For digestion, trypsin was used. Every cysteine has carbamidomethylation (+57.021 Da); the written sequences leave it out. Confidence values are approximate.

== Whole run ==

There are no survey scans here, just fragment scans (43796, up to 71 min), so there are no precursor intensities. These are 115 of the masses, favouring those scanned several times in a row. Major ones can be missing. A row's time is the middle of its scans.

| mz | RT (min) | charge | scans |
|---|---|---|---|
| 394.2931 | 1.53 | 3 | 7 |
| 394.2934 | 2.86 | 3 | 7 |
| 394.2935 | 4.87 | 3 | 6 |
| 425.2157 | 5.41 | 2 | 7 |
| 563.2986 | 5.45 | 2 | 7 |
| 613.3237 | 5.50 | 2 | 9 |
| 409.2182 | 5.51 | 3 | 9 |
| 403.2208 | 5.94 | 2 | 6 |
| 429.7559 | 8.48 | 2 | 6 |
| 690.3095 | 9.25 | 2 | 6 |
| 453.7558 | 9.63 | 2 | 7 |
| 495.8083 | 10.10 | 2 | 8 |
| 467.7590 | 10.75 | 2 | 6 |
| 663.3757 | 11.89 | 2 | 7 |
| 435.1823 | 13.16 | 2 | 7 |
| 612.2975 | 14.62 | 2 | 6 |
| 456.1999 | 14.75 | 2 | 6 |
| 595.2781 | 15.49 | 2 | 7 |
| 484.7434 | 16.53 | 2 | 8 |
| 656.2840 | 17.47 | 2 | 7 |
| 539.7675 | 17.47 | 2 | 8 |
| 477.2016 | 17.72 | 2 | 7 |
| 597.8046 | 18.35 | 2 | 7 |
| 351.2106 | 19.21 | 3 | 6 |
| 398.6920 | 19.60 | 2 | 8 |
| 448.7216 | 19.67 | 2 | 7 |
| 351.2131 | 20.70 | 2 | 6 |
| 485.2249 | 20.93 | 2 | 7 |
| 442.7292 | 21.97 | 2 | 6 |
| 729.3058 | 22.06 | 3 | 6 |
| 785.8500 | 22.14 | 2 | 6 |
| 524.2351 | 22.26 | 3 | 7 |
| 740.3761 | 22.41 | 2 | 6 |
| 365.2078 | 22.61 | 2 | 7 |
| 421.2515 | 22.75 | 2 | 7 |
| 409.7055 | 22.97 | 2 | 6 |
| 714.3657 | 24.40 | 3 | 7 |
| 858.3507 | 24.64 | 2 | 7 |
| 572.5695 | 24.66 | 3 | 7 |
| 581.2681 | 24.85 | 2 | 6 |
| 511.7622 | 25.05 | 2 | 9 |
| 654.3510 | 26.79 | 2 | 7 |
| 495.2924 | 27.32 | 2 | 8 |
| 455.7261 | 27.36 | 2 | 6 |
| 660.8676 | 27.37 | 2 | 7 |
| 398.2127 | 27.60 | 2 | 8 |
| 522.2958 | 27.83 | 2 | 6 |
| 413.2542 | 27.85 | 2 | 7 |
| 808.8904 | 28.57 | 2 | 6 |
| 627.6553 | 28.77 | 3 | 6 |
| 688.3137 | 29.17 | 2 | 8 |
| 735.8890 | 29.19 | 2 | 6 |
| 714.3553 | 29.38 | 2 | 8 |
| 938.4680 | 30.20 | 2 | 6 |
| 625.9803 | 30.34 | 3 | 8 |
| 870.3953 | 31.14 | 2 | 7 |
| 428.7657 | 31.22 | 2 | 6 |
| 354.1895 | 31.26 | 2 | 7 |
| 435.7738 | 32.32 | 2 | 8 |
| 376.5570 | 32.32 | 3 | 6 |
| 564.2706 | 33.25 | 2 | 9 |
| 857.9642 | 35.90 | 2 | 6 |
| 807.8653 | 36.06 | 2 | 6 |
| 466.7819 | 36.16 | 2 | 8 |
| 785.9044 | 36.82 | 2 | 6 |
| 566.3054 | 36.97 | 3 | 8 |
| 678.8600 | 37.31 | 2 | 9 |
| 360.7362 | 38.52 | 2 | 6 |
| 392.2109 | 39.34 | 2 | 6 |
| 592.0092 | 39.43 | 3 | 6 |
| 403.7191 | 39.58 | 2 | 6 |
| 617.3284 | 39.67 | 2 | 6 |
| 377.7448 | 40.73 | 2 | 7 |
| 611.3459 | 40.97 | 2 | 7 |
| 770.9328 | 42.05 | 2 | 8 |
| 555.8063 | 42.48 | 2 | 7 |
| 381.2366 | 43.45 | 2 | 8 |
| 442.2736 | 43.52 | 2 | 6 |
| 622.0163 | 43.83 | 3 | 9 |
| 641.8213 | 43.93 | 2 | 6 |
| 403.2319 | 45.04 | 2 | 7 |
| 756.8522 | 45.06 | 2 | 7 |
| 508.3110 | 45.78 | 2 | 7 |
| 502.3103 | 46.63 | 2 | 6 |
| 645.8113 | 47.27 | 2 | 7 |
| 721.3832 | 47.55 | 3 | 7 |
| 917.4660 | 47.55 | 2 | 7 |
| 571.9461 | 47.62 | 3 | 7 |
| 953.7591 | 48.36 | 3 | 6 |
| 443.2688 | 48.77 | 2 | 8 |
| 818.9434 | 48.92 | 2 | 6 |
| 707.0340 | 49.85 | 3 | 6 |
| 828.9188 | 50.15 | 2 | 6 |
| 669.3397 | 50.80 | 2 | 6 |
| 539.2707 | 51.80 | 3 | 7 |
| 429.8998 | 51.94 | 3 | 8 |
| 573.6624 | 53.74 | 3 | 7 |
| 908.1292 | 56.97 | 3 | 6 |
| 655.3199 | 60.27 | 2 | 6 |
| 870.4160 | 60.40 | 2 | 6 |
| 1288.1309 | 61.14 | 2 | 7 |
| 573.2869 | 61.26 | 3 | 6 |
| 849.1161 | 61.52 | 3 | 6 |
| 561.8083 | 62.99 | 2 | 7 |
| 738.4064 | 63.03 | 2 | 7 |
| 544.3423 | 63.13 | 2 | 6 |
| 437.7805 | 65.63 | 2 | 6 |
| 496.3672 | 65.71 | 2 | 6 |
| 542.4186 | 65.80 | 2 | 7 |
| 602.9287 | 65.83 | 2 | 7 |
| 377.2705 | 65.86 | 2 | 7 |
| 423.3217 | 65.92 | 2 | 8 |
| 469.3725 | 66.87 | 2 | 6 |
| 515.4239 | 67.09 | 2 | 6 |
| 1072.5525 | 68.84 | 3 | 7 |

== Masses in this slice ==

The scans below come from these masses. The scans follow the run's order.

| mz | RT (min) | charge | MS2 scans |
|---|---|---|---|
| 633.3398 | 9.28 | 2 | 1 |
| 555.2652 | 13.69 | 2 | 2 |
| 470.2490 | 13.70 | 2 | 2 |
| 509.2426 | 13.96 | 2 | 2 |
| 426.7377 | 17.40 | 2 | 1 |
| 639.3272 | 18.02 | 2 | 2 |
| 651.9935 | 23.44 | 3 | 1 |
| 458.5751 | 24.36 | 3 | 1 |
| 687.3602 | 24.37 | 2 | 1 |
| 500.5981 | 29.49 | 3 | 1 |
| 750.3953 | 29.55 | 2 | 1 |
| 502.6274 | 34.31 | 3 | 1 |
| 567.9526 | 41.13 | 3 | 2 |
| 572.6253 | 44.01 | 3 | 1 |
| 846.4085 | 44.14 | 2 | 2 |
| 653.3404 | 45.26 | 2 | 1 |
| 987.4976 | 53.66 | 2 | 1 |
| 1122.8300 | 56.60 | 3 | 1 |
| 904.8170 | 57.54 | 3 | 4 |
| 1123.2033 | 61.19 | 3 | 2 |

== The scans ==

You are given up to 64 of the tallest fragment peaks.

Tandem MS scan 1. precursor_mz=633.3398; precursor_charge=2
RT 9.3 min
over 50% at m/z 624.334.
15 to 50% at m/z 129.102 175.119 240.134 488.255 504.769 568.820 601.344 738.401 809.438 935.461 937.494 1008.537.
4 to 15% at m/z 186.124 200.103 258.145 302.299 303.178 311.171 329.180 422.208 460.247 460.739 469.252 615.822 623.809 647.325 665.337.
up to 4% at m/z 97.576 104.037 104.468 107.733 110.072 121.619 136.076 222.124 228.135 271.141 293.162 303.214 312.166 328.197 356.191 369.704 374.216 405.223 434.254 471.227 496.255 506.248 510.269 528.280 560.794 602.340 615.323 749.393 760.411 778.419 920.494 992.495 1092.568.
What each peak is: 175.119 y1 +R; 303.178 y3 +GA; 374.216 y4 +A; 488.255 y5 +N; 601.344 y6 +I; 738.401 y7 +H; 369.704 y7^2; 809.438 y8 +A; 405.223 y8^2; 937.494 y9 +Q; 469.252 y9^2; 1008.537 y10 +A; 504.769 y10^2; 568.820 y11^2 +K; 258.145 b2 +EK; 329.180 b3 +A; 528.280 b5 +QA; 665.337 b6 +H; 778.419 b7 +I; 471.227 y5-17; 460.739 y9-17^2; 496.255 y10-17^2; 240.134 b2-18; 311.171 b3-18; 510.269 b5-18; 647.325 b6-18; 760.411 b7-18; 624.334 p-18^2; 200.103 int(AQ); 228.135 int(IN); 271.141 int(AQA); 328.197 int(KAQ); 356.191 int(INAG); 110.072 immonium H
Best hit: EKAQAHINAGAR
Est. probability: 99%

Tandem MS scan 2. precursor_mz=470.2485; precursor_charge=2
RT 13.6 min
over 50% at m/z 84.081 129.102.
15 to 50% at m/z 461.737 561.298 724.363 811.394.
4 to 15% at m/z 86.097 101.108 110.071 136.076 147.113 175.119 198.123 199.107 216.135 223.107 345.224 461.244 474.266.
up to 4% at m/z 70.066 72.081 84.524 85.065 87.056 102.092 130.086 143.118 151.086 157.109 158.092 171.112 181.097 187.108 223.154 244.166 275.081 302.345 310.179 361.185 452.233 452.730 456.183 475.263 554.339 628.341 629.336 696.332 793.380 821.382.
What each peak is: 175.119 y1 +R; 345.224 y3 +GL; 474.266 y4 +E; 561.298 y5 +S; 724.363 y6 +Y; 811.394 y7 +S; 216.135 b2 +KS; 157.109 y1-18; 158.092 y1-17; 793.380 y7-18; 198.123 b2-18; 199.107 b2-17; 361.185 b3-18; 101.108 a1; 461.244 p-18^2; 461.737 p-17^2; 143.118 int(GL-28); 171.112 int(GL); 84.081 immonium K-17; 86.097 immonium L/I; 136.076 immonium Y
Best hit: KSYSEGLR
Est. probability: 98%

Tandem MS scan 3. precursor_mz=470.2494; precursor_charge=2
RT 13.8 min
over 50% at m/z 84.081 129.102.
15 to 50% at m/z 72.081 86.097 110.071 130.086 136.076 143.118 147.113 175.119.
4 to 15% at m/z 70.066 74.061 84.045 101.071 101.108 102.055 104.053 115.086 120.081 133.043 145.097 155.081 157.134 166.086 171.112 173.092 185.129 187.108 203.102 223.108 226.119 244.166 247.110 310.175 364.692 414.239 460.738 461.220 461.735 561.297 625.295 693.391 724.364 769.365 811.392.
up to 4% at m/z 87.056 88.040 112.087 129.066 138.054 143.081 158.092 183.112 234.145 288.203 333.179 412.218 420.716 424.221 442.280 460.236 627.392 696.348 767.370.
The same precursor as scan 2 and at about the same time. Shared peaks include that scan's y1, y5, y6 and y7.
What each peak is: 175.119 y1 +R; 288.203 y2 +L; 561.297 y5 +SEG; 724.364 y6 +Y; 811.392 y7 +S; 158.092 y1-17; 101.108 a1; 461.735 p-17^2; 84.045 immonium E-18; 84.081 immonium K-17; 86.097 immonium L/I; 102.055 immonium E; 112.087 immonium R-17; 136.076 immonium Y
Best hit: KSYSEGLR
Est. probability: 90%

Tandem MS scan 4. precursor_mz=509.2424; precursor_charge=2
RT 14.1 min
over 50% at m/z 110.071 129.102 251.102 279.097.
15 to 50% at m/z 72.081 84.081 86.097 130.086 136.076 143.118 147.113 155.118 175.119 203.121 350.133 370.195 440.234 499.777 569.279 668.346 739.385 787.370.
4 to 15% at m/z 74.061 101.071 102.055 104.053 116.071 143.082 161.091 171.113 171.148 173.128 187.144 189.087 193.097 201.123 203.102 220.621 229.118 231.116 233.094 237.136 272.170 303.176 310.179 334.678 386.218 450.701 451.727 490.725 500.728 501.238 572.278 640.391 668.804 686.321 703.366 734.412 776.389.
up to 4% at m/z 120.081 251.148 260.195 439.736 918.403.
What each peak is: 175.119 y1 +R; 303.176 y2 +Q; 440.234 y3 +H; 569.279 y4 +E; 668.346 y5 +V; 334.678 y5^2; 739.385 y6 +A; 370.195 y6^2; 451.727 y7^2 +Y; 279.097 b2 +DY; 350.133 b3 +A; 251.102 a2; 500.728 p-17^2; 143.118 int(AV-28); 171.113 int(AV); 201.123 int(VE-28); 229.118 int(VE); 72.081 immonium V; 101.071 immonium Q; 102.055 immonium E; 110.071 immonium H; 136.076 immonium Y
Best hit: DYAVEHQR
Est. probability: 99%

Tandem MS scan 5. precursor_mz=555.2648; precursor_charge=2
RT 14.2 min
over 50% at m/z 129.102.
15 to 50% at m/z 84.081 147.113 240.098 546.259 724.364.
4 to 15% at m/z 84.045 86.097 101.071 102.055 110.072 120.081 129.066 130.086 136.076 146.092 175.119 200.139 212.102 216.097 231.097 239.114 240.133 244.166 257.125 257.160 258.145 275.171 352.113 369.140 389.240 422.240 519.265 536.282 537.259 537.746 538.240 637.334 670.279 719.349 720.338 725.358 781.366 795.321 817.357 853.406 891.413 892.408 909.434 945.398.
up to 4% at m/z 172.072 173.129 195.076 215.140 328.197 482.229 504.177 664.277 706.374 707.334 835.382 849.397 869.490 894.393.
What each peak is: 147.113 y1 +K; 275.171 y2 +Q; 422.240 y3 +F; 536.282 y4 +N; 637.334 y5 +T; 724.364 y6 +S; 853.406 y7 +E; 257.125 b2 +QQ; 129.102 y1-18; 130.086 y1-17; 257.160 y2-18; 258.145 y2-17; 707.334 y6-17; 482.229 y8-18^2; 239.114 b2-18; 240.098 b2-17; 369.140 b3-17; 670.279 b6-18; 945.398 b8-18; 101.071 a1; 546.259 p-18^2; 216.097 int(TN); 84.045 immonium E-18; 84.081 immonium K-17; 102.055 immonium E; 120.081 immonium F
Best hit: QQESTNFQK
Est. probability: 99%

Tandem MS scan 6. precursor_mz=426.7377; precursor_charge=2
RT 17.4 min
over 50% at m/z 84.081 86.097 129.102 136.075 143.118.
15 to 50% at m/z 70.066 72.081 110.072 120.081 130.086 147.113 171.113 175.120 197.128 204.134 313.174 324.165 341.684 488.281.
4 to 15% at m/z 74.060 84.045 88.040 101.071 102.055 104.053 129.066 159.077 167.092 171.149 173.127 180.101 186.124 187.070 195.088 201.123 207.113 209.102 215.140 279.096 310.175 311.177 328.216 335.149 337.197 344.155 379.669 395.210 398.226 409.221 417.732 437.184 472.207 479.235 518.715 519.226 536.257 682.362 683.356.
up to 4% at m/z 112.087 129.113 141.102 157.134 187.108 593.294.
What each peak is: none
Best hit: unidentified

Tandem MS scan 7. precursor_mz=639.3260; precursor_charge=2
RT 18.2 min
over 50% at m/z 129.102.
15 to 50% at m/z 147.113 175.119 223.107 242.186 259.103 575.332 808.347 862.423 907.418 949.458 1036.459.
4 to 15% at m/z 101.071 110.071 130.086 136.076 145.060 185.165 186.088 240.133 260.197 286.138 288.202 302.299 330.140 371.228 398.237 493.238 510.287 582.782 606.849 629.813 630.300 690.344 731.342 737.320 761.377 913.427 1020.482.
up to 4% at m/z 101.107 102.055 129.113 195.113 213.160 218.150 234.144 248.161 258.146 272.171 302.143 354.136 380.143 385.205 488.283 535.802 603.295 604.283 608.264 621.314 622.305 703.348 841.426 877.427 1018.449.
What each peak is: none
Best hit: unassigned

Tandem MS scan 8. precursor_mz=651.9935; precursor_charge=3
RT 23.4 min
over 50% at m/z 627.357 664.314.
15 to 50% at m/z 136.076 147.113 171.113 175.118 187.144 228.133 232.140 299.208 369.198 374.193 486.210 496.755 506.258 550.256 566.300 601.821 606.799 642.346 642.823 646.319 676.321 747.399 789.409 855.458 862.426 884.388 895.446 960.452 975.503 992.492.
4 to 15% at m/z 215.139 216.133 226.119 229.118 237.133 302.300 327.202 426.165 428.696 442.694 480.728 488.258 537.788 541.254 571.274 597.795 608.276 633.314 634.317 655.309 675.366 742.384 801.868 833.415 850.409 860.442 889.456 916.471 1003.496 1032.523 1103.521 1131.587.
What each peak is: 175.118 y1 +R; 627.357 y6; 742.384 y7 +D; 855.458 y8 +L; 884.388 b7; 442.694 b7^2; 486.210 b8^2 +S; 550.256 b9^2 +K; 606.799 b10^2 +L; 664.314 b11^2 +D; 541.254 b9-18^2; 597.795 b10-18^2; 655.309 b11-18^2; 646.319 p-17^3; 228.133 int(GAV)
Best hit: GPFRECHSKLDPQGAVR
Est. probability: 90%

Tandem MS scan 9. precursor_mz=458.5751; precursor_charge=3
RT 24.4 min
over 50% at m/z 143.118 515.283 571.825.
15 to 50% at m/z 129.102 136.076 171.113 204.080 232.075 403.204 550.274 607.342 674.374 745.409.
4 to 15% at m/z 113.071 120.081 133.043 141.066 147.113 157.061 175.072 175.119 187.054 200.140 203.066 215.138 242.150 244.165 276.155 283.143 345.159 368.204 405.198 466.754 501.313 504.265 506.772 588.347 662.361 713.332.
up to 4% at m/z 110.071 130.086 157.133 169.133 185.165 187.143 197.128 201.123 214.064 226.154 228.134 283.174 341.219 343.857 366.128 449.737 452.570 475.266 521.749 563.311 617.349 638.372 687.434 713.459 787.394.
What each peak is: 175.119 y1 +R; 662.361 y6; 466.754 y8^2 +NR; 515.283 y9^2 +P; 343.857 y9^3; 571.825 y10^2 +L; 607.342 y11^2 +A; 232.075 b2 +CA; 345.159 b3 +L; 506.772 y9-17^2; 563.311 y10-17^2; 214.064 b2-18; 133.043 a1; 204.080 a2; 452.570 p-18^3; 368.204 int(PNR); 136.076 immonium Y
Best hit: CALPNRPGVYAR
Est. probability: 99%

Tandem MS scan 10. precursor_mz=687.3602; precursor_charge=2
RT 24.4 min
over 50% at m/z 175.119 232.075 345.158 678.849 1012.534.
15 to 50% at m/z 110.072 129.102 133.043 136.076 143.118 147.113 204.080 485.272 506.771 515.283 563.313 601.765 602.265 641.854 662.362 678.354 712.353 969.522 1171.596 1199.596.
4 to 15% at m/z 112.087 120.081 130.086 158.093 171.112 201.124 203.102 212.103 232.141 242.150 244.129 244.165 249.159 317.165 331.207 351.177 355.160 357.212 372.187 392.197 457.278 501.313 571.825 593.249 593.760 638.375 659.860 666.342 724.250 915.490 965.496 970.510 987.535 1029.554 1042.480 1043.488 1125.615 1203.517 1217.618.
Same neutral mass as scan 9, at another charge and at about the same time. Recurring here: scan 9's b2, b3, y1, y6, y9^2 and y10^2.
What each peak is: 175.119 y1 +R; 662.362 y6; 1029.554 y9 +PNR; 515.283 y9^2; 571.825 y10^2 +L; 232.075 b2 +CA; 345.158 b3 +L; 712.353 b6 +PNR; 965.496 b9 +PGV; 1199.596 b11 +YA; 158.093 y1-17; 392.197 y3-17; 1012.534 y9-17; 506.771 y9-17^2; 1125.615 y10-17; 563.313 y10-17^2; 133.043 a1; 204.080 a2; 317.165 a3; 1171.596 a11; 678.354 p-18^2; 678.849 p-17^2; 212.103 int(PN); 112.087 immonium R-17; 136.076 immonium Y
Best hit: CALPNRPGVYAR
Est. probability: 90%

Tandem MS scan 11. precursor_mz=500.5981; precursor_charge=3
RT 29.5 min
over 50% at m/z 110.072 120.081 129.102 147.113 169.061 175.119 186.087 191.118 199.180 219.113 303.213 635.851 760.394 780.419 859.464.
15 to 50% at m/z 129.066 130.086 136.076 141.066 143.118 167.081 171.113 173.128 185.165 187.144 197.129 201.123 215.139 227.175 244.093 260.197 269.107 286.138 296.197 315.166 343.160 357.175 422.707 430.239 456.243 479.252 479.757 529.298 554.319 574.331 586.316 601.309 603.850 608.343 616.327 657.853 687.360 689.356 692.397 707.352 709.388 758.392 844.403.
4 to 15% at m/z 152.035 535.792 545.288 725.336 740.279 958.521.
What each peak is: 175.119 y1 +R; 303.213 y2 +K; 574.331 y5 +GVD; 689.356 y6 +D; 760.394 y7 +A; 859.464 y8 +V; 430.239 y8^2; 601.309 y12^2; 657.853 y13^2 +L; 186.087 b2 +GQ; 169.061 b2-17; 244.093 int(GDA); 286.138 int(LGD); 343.160 int(GDAV); 357.175 int(LGDA)
Best hit: GQLGDAVVADGVDKR
Est. probability: 99%

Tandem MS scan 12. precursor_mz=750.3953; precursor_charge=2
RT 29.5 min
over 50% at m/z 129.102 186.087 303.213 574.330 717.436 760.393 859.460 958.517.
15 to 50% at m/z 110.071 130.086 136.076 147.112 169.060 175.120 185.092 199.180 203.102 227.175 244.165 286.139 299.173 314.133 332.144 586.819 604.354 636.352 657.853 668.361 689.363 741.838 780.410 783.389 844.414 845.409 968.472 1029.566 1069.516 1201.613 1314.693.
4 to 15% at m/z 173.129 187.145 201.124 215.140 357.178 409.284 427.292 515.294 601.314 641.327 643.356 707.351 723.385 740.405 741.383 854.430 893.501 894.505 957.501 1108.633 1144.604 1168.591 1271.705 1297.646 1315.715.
Same neutral mass as scan 11, in a different charge state and at about the same time. Recurring here: scan 11's y1, y2, y5, y6, y7, y8, y12^2 and y13^2.
What each peak is: 175.120 y1 +R; 303.213 y2 +K; 574.330 y5 +GVD; 689.363 y6 +D; 760.393 y7 +A; 859.460 y8 +V; 958.517 y9 +V; 1029.566 y10 +A; 515.294 y10^2; 1144.604 y11 +D; 1201.613 y12 +G; 601.314 y12^2; 1314.693 y13 +L; 657.853 y13^2; 186.087 b2 +GQ; 299.173 b3 +L; 641.327 b7; 740.405 b8 +V; 169.060 b2-17; 741.383 p-18^2; 286.139 int(LGD); 357.178 int(LGDA)
Best hit: GQLGDAVVADGVDKR
Est. probability: 99%

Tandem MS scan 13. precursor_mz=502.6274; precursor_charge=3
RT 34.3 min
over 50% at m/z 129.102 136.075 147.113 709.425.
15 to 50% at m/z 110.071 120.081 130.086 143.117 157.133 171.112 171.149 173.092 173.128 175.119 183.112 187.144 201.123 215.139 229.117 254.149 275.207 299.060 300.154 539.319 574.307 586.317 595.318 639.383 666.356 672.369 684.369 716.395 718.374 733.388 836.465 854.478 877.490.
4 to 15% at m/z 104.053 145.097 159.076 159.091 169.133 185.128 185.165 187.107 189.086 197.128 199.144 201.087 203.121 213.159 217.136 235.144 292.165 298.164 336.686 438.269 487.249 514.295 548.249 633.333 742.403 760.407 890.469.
What each peak is: 147.113 y1 +K; 275.207 y2 +K; 438.269 y3 +Y; 539.319 y4 +T; 709.425 y6 +GL; 639.383 y11^2; 229.117 b2 +EV; 684.369 b6; 854.478 b8 +LG; 129.102 y1-18; 130.086 y1-17; 595.318 b5-18; 298.164 b5-18^2; 666.356 b6-18; 836.465 b8-18; 201.123 a2; 300.154 int(DAL); 136.075 immonium Y
Best hit: EVIRDALGLTYKK
Est. probability: 99%

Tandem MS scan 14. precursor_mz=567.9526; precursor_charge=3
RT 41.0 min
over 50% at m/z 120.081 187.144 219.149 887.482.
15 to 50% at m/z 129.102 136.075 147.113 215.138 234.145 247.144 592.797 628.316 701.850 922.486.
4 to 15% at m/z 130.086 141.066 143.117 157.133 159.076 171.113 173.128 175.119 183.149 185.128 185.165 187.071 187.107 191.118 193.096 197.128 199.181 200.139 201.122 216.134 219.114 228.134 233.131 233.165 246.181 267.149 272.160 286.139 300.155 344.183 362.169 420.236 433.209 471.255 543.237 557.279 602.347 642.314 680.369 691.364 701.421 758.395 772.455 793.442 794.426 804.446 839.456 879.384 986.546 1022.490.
What each peak is: 147.113 y1 +K; 234.145 y2 +S; 691.364 y7; 804.446 y8 +I; 471.255 y9^2 +H; 557.279 y11^2 +GD; 592.797 y12^2 +A; 628.316 y13^2 +A; 701.850 y14^2 +F; 758.395 y15^2 +I; 187.071 b2 +AD; 300.155 b3 +I; 129.102 y1-18; 130.086 y1-17; 216.134 y2-18; 159.076 a2; 272.160 a3; 120.081 immonium F
Best hit: ADIFAAGDHIDATAVSK
Est. probability: 99%

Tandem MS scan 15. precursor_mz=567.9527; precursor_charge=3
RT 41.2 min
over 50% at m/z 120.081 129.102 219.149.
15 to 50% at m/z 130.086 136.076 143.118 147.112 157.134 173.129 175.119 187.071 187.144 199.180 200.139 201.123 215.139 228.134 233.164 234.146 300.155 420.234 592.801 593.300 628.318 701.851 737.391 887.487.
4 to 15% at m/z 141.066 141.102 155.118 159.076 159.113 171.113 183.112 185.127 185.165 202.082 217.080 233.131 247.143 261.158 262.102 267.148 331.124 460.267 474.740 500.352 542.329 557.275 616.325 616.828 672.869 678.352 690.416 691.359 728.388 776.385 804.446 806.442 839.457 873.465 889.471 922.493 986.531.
Same precursor as scan 14 and at about the same time. Shared peaks include that scan's y1, y2, y7, y8, y11^2, y12^2, y13^2 and y14^2.
What each peak is: 147.112 y1 +K; 234.146 y2 +S; 691.359 y7; 804.446 y8 +I; 557.275 y11^2 +GDH; 592.801 y12^2 +A; 628.318 y13^2 +A; 701.851 y14^2 +F; 187.071 b2 +AD; 300.155 b3 +I; 129.102 y1-18; 130.086 y1-17; 159.076 a2; 120.081 immonium F; 593.300 y12^2 13C
Best hit: ADIFAAGDHIDATAVSK
Est. probability: 99%

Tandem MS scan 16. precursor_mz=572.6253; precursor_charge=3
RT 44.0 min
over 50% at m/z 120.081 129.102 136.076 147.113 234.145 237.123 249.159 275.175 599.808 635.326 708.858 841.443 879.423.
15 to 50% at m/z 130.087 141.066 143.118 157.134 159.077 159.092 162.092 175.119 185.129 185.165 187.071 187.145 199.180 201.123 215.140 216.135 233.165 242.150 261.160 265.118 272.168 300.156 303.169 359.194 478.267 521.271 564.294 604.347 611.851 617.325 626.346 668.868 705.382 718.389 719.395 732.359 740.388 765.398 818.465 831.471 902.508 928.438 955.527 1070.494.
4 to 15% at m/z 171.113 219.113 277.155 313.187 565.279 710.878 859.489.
What each peak is: none
Best hit: none found

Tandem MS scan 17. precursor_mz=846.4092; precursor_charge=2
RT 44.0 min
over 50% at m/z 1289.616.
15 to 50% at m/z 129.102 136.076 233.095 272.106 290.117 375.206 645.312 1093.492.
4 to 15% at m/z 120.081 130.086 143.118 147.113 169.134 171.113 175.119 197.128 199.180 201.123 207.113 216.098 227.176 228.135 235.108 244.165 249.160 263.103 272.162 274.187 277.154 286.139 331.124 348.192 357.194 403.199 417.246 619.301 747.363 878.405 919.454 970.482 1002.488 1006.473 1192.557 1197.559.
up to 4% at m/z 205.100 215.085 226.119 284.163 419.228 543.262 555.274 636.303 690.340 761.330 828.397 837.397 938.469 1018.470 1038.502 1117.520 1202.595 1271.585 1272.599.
What each peak is: 175.119 y1 +R; 417.246 y3 +IE; 619.301 y5 +SD; 690.340 y6 +A; 747.363 y7 +G; 878.405 y8 +M; 1006.473 y9 +Q; 1093.492 y10 +S; 1192.557 y11 +V; 1289.616 y12 +P; 645.312 y12^2; 233.095 b2 +MT; 290.117 b3 +G; 403.199 b4 +I; 1272.599 y12-17; 636.303 y12-18^2; 215.085 b2-18; 272.106 b3-18; 205.100 a2; 375.206 a4; 837.397 p-18^2; 143.118 int(GI-28); 169.134 int(PV-28); 171.113 int(GI); 197.128 int(PV); 216.098 int(SQ); 272.162 int(TGI); 331.124 int(GASD); 543.262 int(PVSQM)
Best hit: MTGIPVSQMGASDIER
Est. probability: 99%

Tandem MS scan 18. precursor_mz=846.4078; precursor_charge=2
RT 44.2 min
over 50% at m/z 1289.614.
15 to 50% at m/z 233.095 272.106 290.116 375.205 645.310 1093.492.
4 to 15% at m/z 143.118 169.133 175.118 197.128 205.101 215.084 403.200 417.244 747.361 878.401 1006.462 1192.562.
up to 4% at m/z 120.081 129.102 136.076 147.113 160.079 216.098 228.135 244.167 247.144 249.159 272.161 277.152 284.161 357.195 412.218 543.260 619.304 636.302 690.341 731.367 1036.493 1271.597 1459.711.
Same precursor as scan 17 and at about the same time. Recurring here: scan 17's y6, y7, y8, y9, y10, y11, y12 and y12^2.
What each peak is: 175.118 y1 +R; 417.244 y3 +IE; 619.304 y5 +SD; 690.341 y6 +A; 747.361 y7 +G; 878.401 y8 +M; 1006.462 y9 +Q; 1093.492 y10 +S; 1192.562 y11 +V; 1289.614 y12 +P; 645.310 y12^2; 1459.711 y14 +GI; 233.095 b2 +MT; 290.116 b3 +G; 403.200 b4 +I; 1271.597 y12-18; 636.302 y12-18^2; 215.084 b2-18; 272.106 b3-18; 205.101 a2; 375.205 a4; 169.133 int(PV-28); 197.128 int(PV); 216.098 int(SQ); 272.161 int(TGI); 284.161 int(PVS); 412.218 int(PVSQ); 543.260 int(PVSQM)
Best hit: MTGIPVSQMGASDIER
Est. probability: 99%

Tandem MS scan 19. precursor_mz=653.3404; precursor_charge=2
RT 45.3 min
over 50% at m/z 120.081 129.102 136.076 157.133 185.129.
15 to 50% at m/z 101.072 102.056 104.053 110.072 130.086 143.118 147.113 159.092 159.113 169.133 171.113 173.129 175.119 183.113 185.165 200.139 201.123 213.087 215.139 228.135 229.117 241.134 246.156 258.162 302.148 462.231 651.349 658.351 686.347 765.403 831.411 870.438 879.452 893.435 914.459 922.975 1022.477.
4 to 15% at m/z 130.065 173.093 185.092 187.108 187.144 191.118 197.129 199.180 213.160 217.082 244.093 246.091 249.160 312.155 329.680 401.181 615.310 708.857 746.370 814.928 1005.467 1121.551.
What each peak is: 147.113 y1 +K; 746.370 y6; 893.435 y7 +F; 1022.477 y8 +E; 1121.551 y9 +V; 185.129 b2 +AL; 129.102 y1-18; 130.086 y1-17; 157.133 a2; 101.072 immonium Q; 102.056 immonium E; 120.081 immonium F
Best hit: ALVEFENLDQK
Est. probability: 99%

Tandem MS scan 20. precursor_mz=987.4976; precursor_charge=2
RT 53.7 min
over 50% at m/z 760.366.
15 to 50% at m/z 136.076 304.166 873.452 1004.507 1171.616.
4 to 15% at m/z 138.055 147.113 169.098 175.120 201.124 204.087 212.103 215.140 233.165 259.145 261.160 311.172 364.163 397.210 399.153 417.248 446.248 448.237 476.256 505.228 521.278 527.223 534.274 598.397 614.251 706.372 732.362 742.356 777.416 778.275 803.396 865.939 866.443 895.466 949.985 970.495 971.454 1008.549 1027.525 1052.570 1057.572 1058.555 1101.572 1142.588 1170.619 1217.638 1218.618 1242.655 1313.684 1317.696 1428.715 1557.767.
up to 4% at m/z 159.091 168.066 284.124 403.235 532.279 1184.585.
What each peak is: 147.113 y1 +K; 397.210 y3 +YS; 534.274 y4 +H; 760.366 y6 +PE; 873.452 y7 +I; 1057.572 y9 +AL; 1171.616 y10 +N; 1242.655 y11 +A; 1313.684 y12 +A; 1428.715 y13 +D; 1557.767 y14 +E; 304.166 b3 +GVF; 417.248 b4 +L; 732.362 b7 +EDA; 803.396 b8 +A; 1101.572 b11 +NAL; 742.356 y6-18; 949.985 y17-18^2; 971.454 b10-17; 233.165 int(FL-28); 261.160 int(FL); 364.163 int(PEH); 505.228 int(FLED); 527.223 int(PEHY); 136.076 immonium Y
Best hit: GVFLEDAANALIPEHYSK
Est. probability: 99%

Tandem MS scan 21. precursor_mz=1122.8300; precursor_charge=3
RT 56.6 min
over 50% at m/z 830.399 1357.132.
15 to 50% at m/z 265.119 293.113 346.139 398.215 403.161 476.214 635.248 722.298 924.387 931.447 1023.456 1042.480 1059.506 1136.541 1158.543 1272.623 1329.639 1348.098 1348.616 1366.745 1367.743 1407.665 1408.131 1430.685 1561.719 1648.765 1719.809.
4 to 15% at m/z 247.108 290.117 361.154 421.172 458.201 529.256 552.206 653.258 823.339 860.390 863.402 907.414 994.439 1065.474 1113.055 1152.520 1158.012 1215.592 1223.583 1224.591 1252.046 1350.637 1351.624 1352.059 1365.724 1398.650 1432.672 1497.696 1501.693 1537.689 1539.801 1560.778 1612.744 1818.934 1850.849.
What each peak is: 398.215 y4; 529.256 y5 +M; 830.399 y8 +PGF; 931.447 y9 +T; 1059.506 y10 +Q; 1215.592 y12 +GV; 1272.623 y13 +G; 1329.639 y14 +G; 1430.685 y15 +T; 1561.719 y16 +M; 1648.765 y17 +S; 1719.809 y18 +A; 860.390 y18^2; 1850.849 y19 +M; 1158.012 y23^2; 1252.046 y25^2 +GM; 1357.132 y27^2 +PL; 1407.665 y28^2 +T; 1501.693 y30^2 +GM; 293.113 b2 +EY; 421.172 b4 +AG; 552.206 b5 +M; 653.258 b6 +T; 863.402 b8 +PL; 1152.520 b11 +GMT; 1042.480 y10-17; 1348.098 y27-18^2; 1348.616 y27-17^2; 1398.650 y28-18^2; 346.139 b3-18; 403.161 b4-18; 635.248 b6-18; 265.119 a2; 290.117 int(GMT); 361.154 int(AGMT)
Best hit: EYAGMTPLGMTFSEMASMTGGGVQTPGFMGHGK selected as M+1
Est. probability: 99%

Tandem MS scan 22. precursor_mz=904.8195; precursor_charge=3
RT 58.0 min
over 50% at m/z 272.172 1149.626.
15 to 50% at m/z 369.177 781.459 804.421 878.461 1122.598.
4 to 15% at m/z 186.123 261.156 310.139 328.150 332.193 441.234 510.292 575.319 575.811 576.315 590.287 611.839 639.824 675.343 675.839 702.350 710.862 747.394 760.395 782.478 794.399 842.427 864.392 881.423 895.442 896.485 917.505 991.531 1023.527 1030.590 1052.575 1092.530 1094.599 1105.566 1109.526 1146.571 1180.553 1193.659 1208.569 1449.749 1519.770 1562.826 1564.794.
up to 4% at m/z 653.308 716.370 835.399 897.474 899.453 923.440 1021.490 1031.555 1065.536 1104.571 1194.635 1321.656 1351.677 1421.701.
What each peak is: 272.172 y2 +PR; 781.459 y7; 896.485 y8 +D; 1052.575 y10 +GV; 1149.626 y11 +P; 575.319 y11^2; 1023.527 b8; 1122.598 b9 +V; 1449.749 b12 +PTE; 1562.826 b13 +L; 1105.566 b9-17; 716.370 b12-18^2; 1094.599 a9; 310.139 int(PTE-18); 328.150 int(PTE); 369.177 int(PGVD); 441.234 int(PTEL); 510.292 int(PAILD); 653.308 int(PFFNF)
Best hit: KIPFFNFEVPTELPGVDPAILDPR selected as M+1
Est. probability: 90%

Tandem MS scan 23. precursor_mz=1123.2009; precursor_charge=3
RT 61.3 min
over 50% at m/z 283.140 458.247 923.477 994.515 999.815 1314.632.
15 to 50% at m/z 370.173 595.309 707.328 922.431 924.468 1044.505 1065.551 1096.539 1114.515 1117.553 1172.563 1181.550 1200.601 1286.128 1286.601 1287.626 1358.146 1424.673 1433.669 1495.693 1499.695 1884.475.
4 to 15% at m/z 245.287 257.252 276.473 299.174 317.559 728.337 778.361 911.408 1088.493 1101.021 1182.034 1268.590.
What each peak is: none
Best hit: none found

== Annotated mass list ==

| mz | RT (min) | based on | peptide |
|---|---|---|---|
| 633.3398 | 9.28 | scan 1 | EKAQAHINAGAR |
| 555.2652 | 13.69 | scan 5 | QQESTNFQK |
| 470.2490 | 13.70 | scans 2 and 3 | KSYSEGLR |
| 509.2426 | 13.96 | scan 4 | DYAVEHQR |
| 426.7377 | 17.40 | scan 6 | not assigned |
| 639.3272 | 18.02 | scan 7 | not assigned |
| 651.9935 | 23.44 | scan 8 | GPFRECHSKLDPQGAVR |
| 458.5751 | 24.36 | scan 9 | CALPNRPGVYAR |
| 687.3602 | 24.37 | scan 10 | CALPNRPGVYAR |
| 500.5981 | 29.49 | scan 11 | GQLGDAVVADGVDKR |
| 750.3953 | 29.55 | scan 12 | GQLGDAVVADGVDKR |
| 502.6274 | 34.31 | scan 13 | EVIRDALGLTYKK |
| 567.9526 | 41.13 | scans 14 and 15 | ADIFAAGDHIDATAVSK |
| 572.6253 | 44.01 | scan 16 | not assigned |
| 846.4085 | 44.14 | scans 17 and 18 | MTGIPVSQMGASDIER |
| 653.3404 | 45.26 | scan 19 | ALVEFENLDQK |
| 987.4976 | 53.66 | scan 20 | GVFLEDAANALIPEHYSK |
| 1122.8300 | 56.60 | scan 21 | EYAGMTPLGMTFSEMASMTGGGVQTPGFMGHGK selected as M+1 |
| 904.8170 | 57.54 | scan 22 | KIPFFNFEVPTELPGVDPAILDPR selected as M+1 |
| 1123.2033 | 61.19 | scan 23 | not assigned |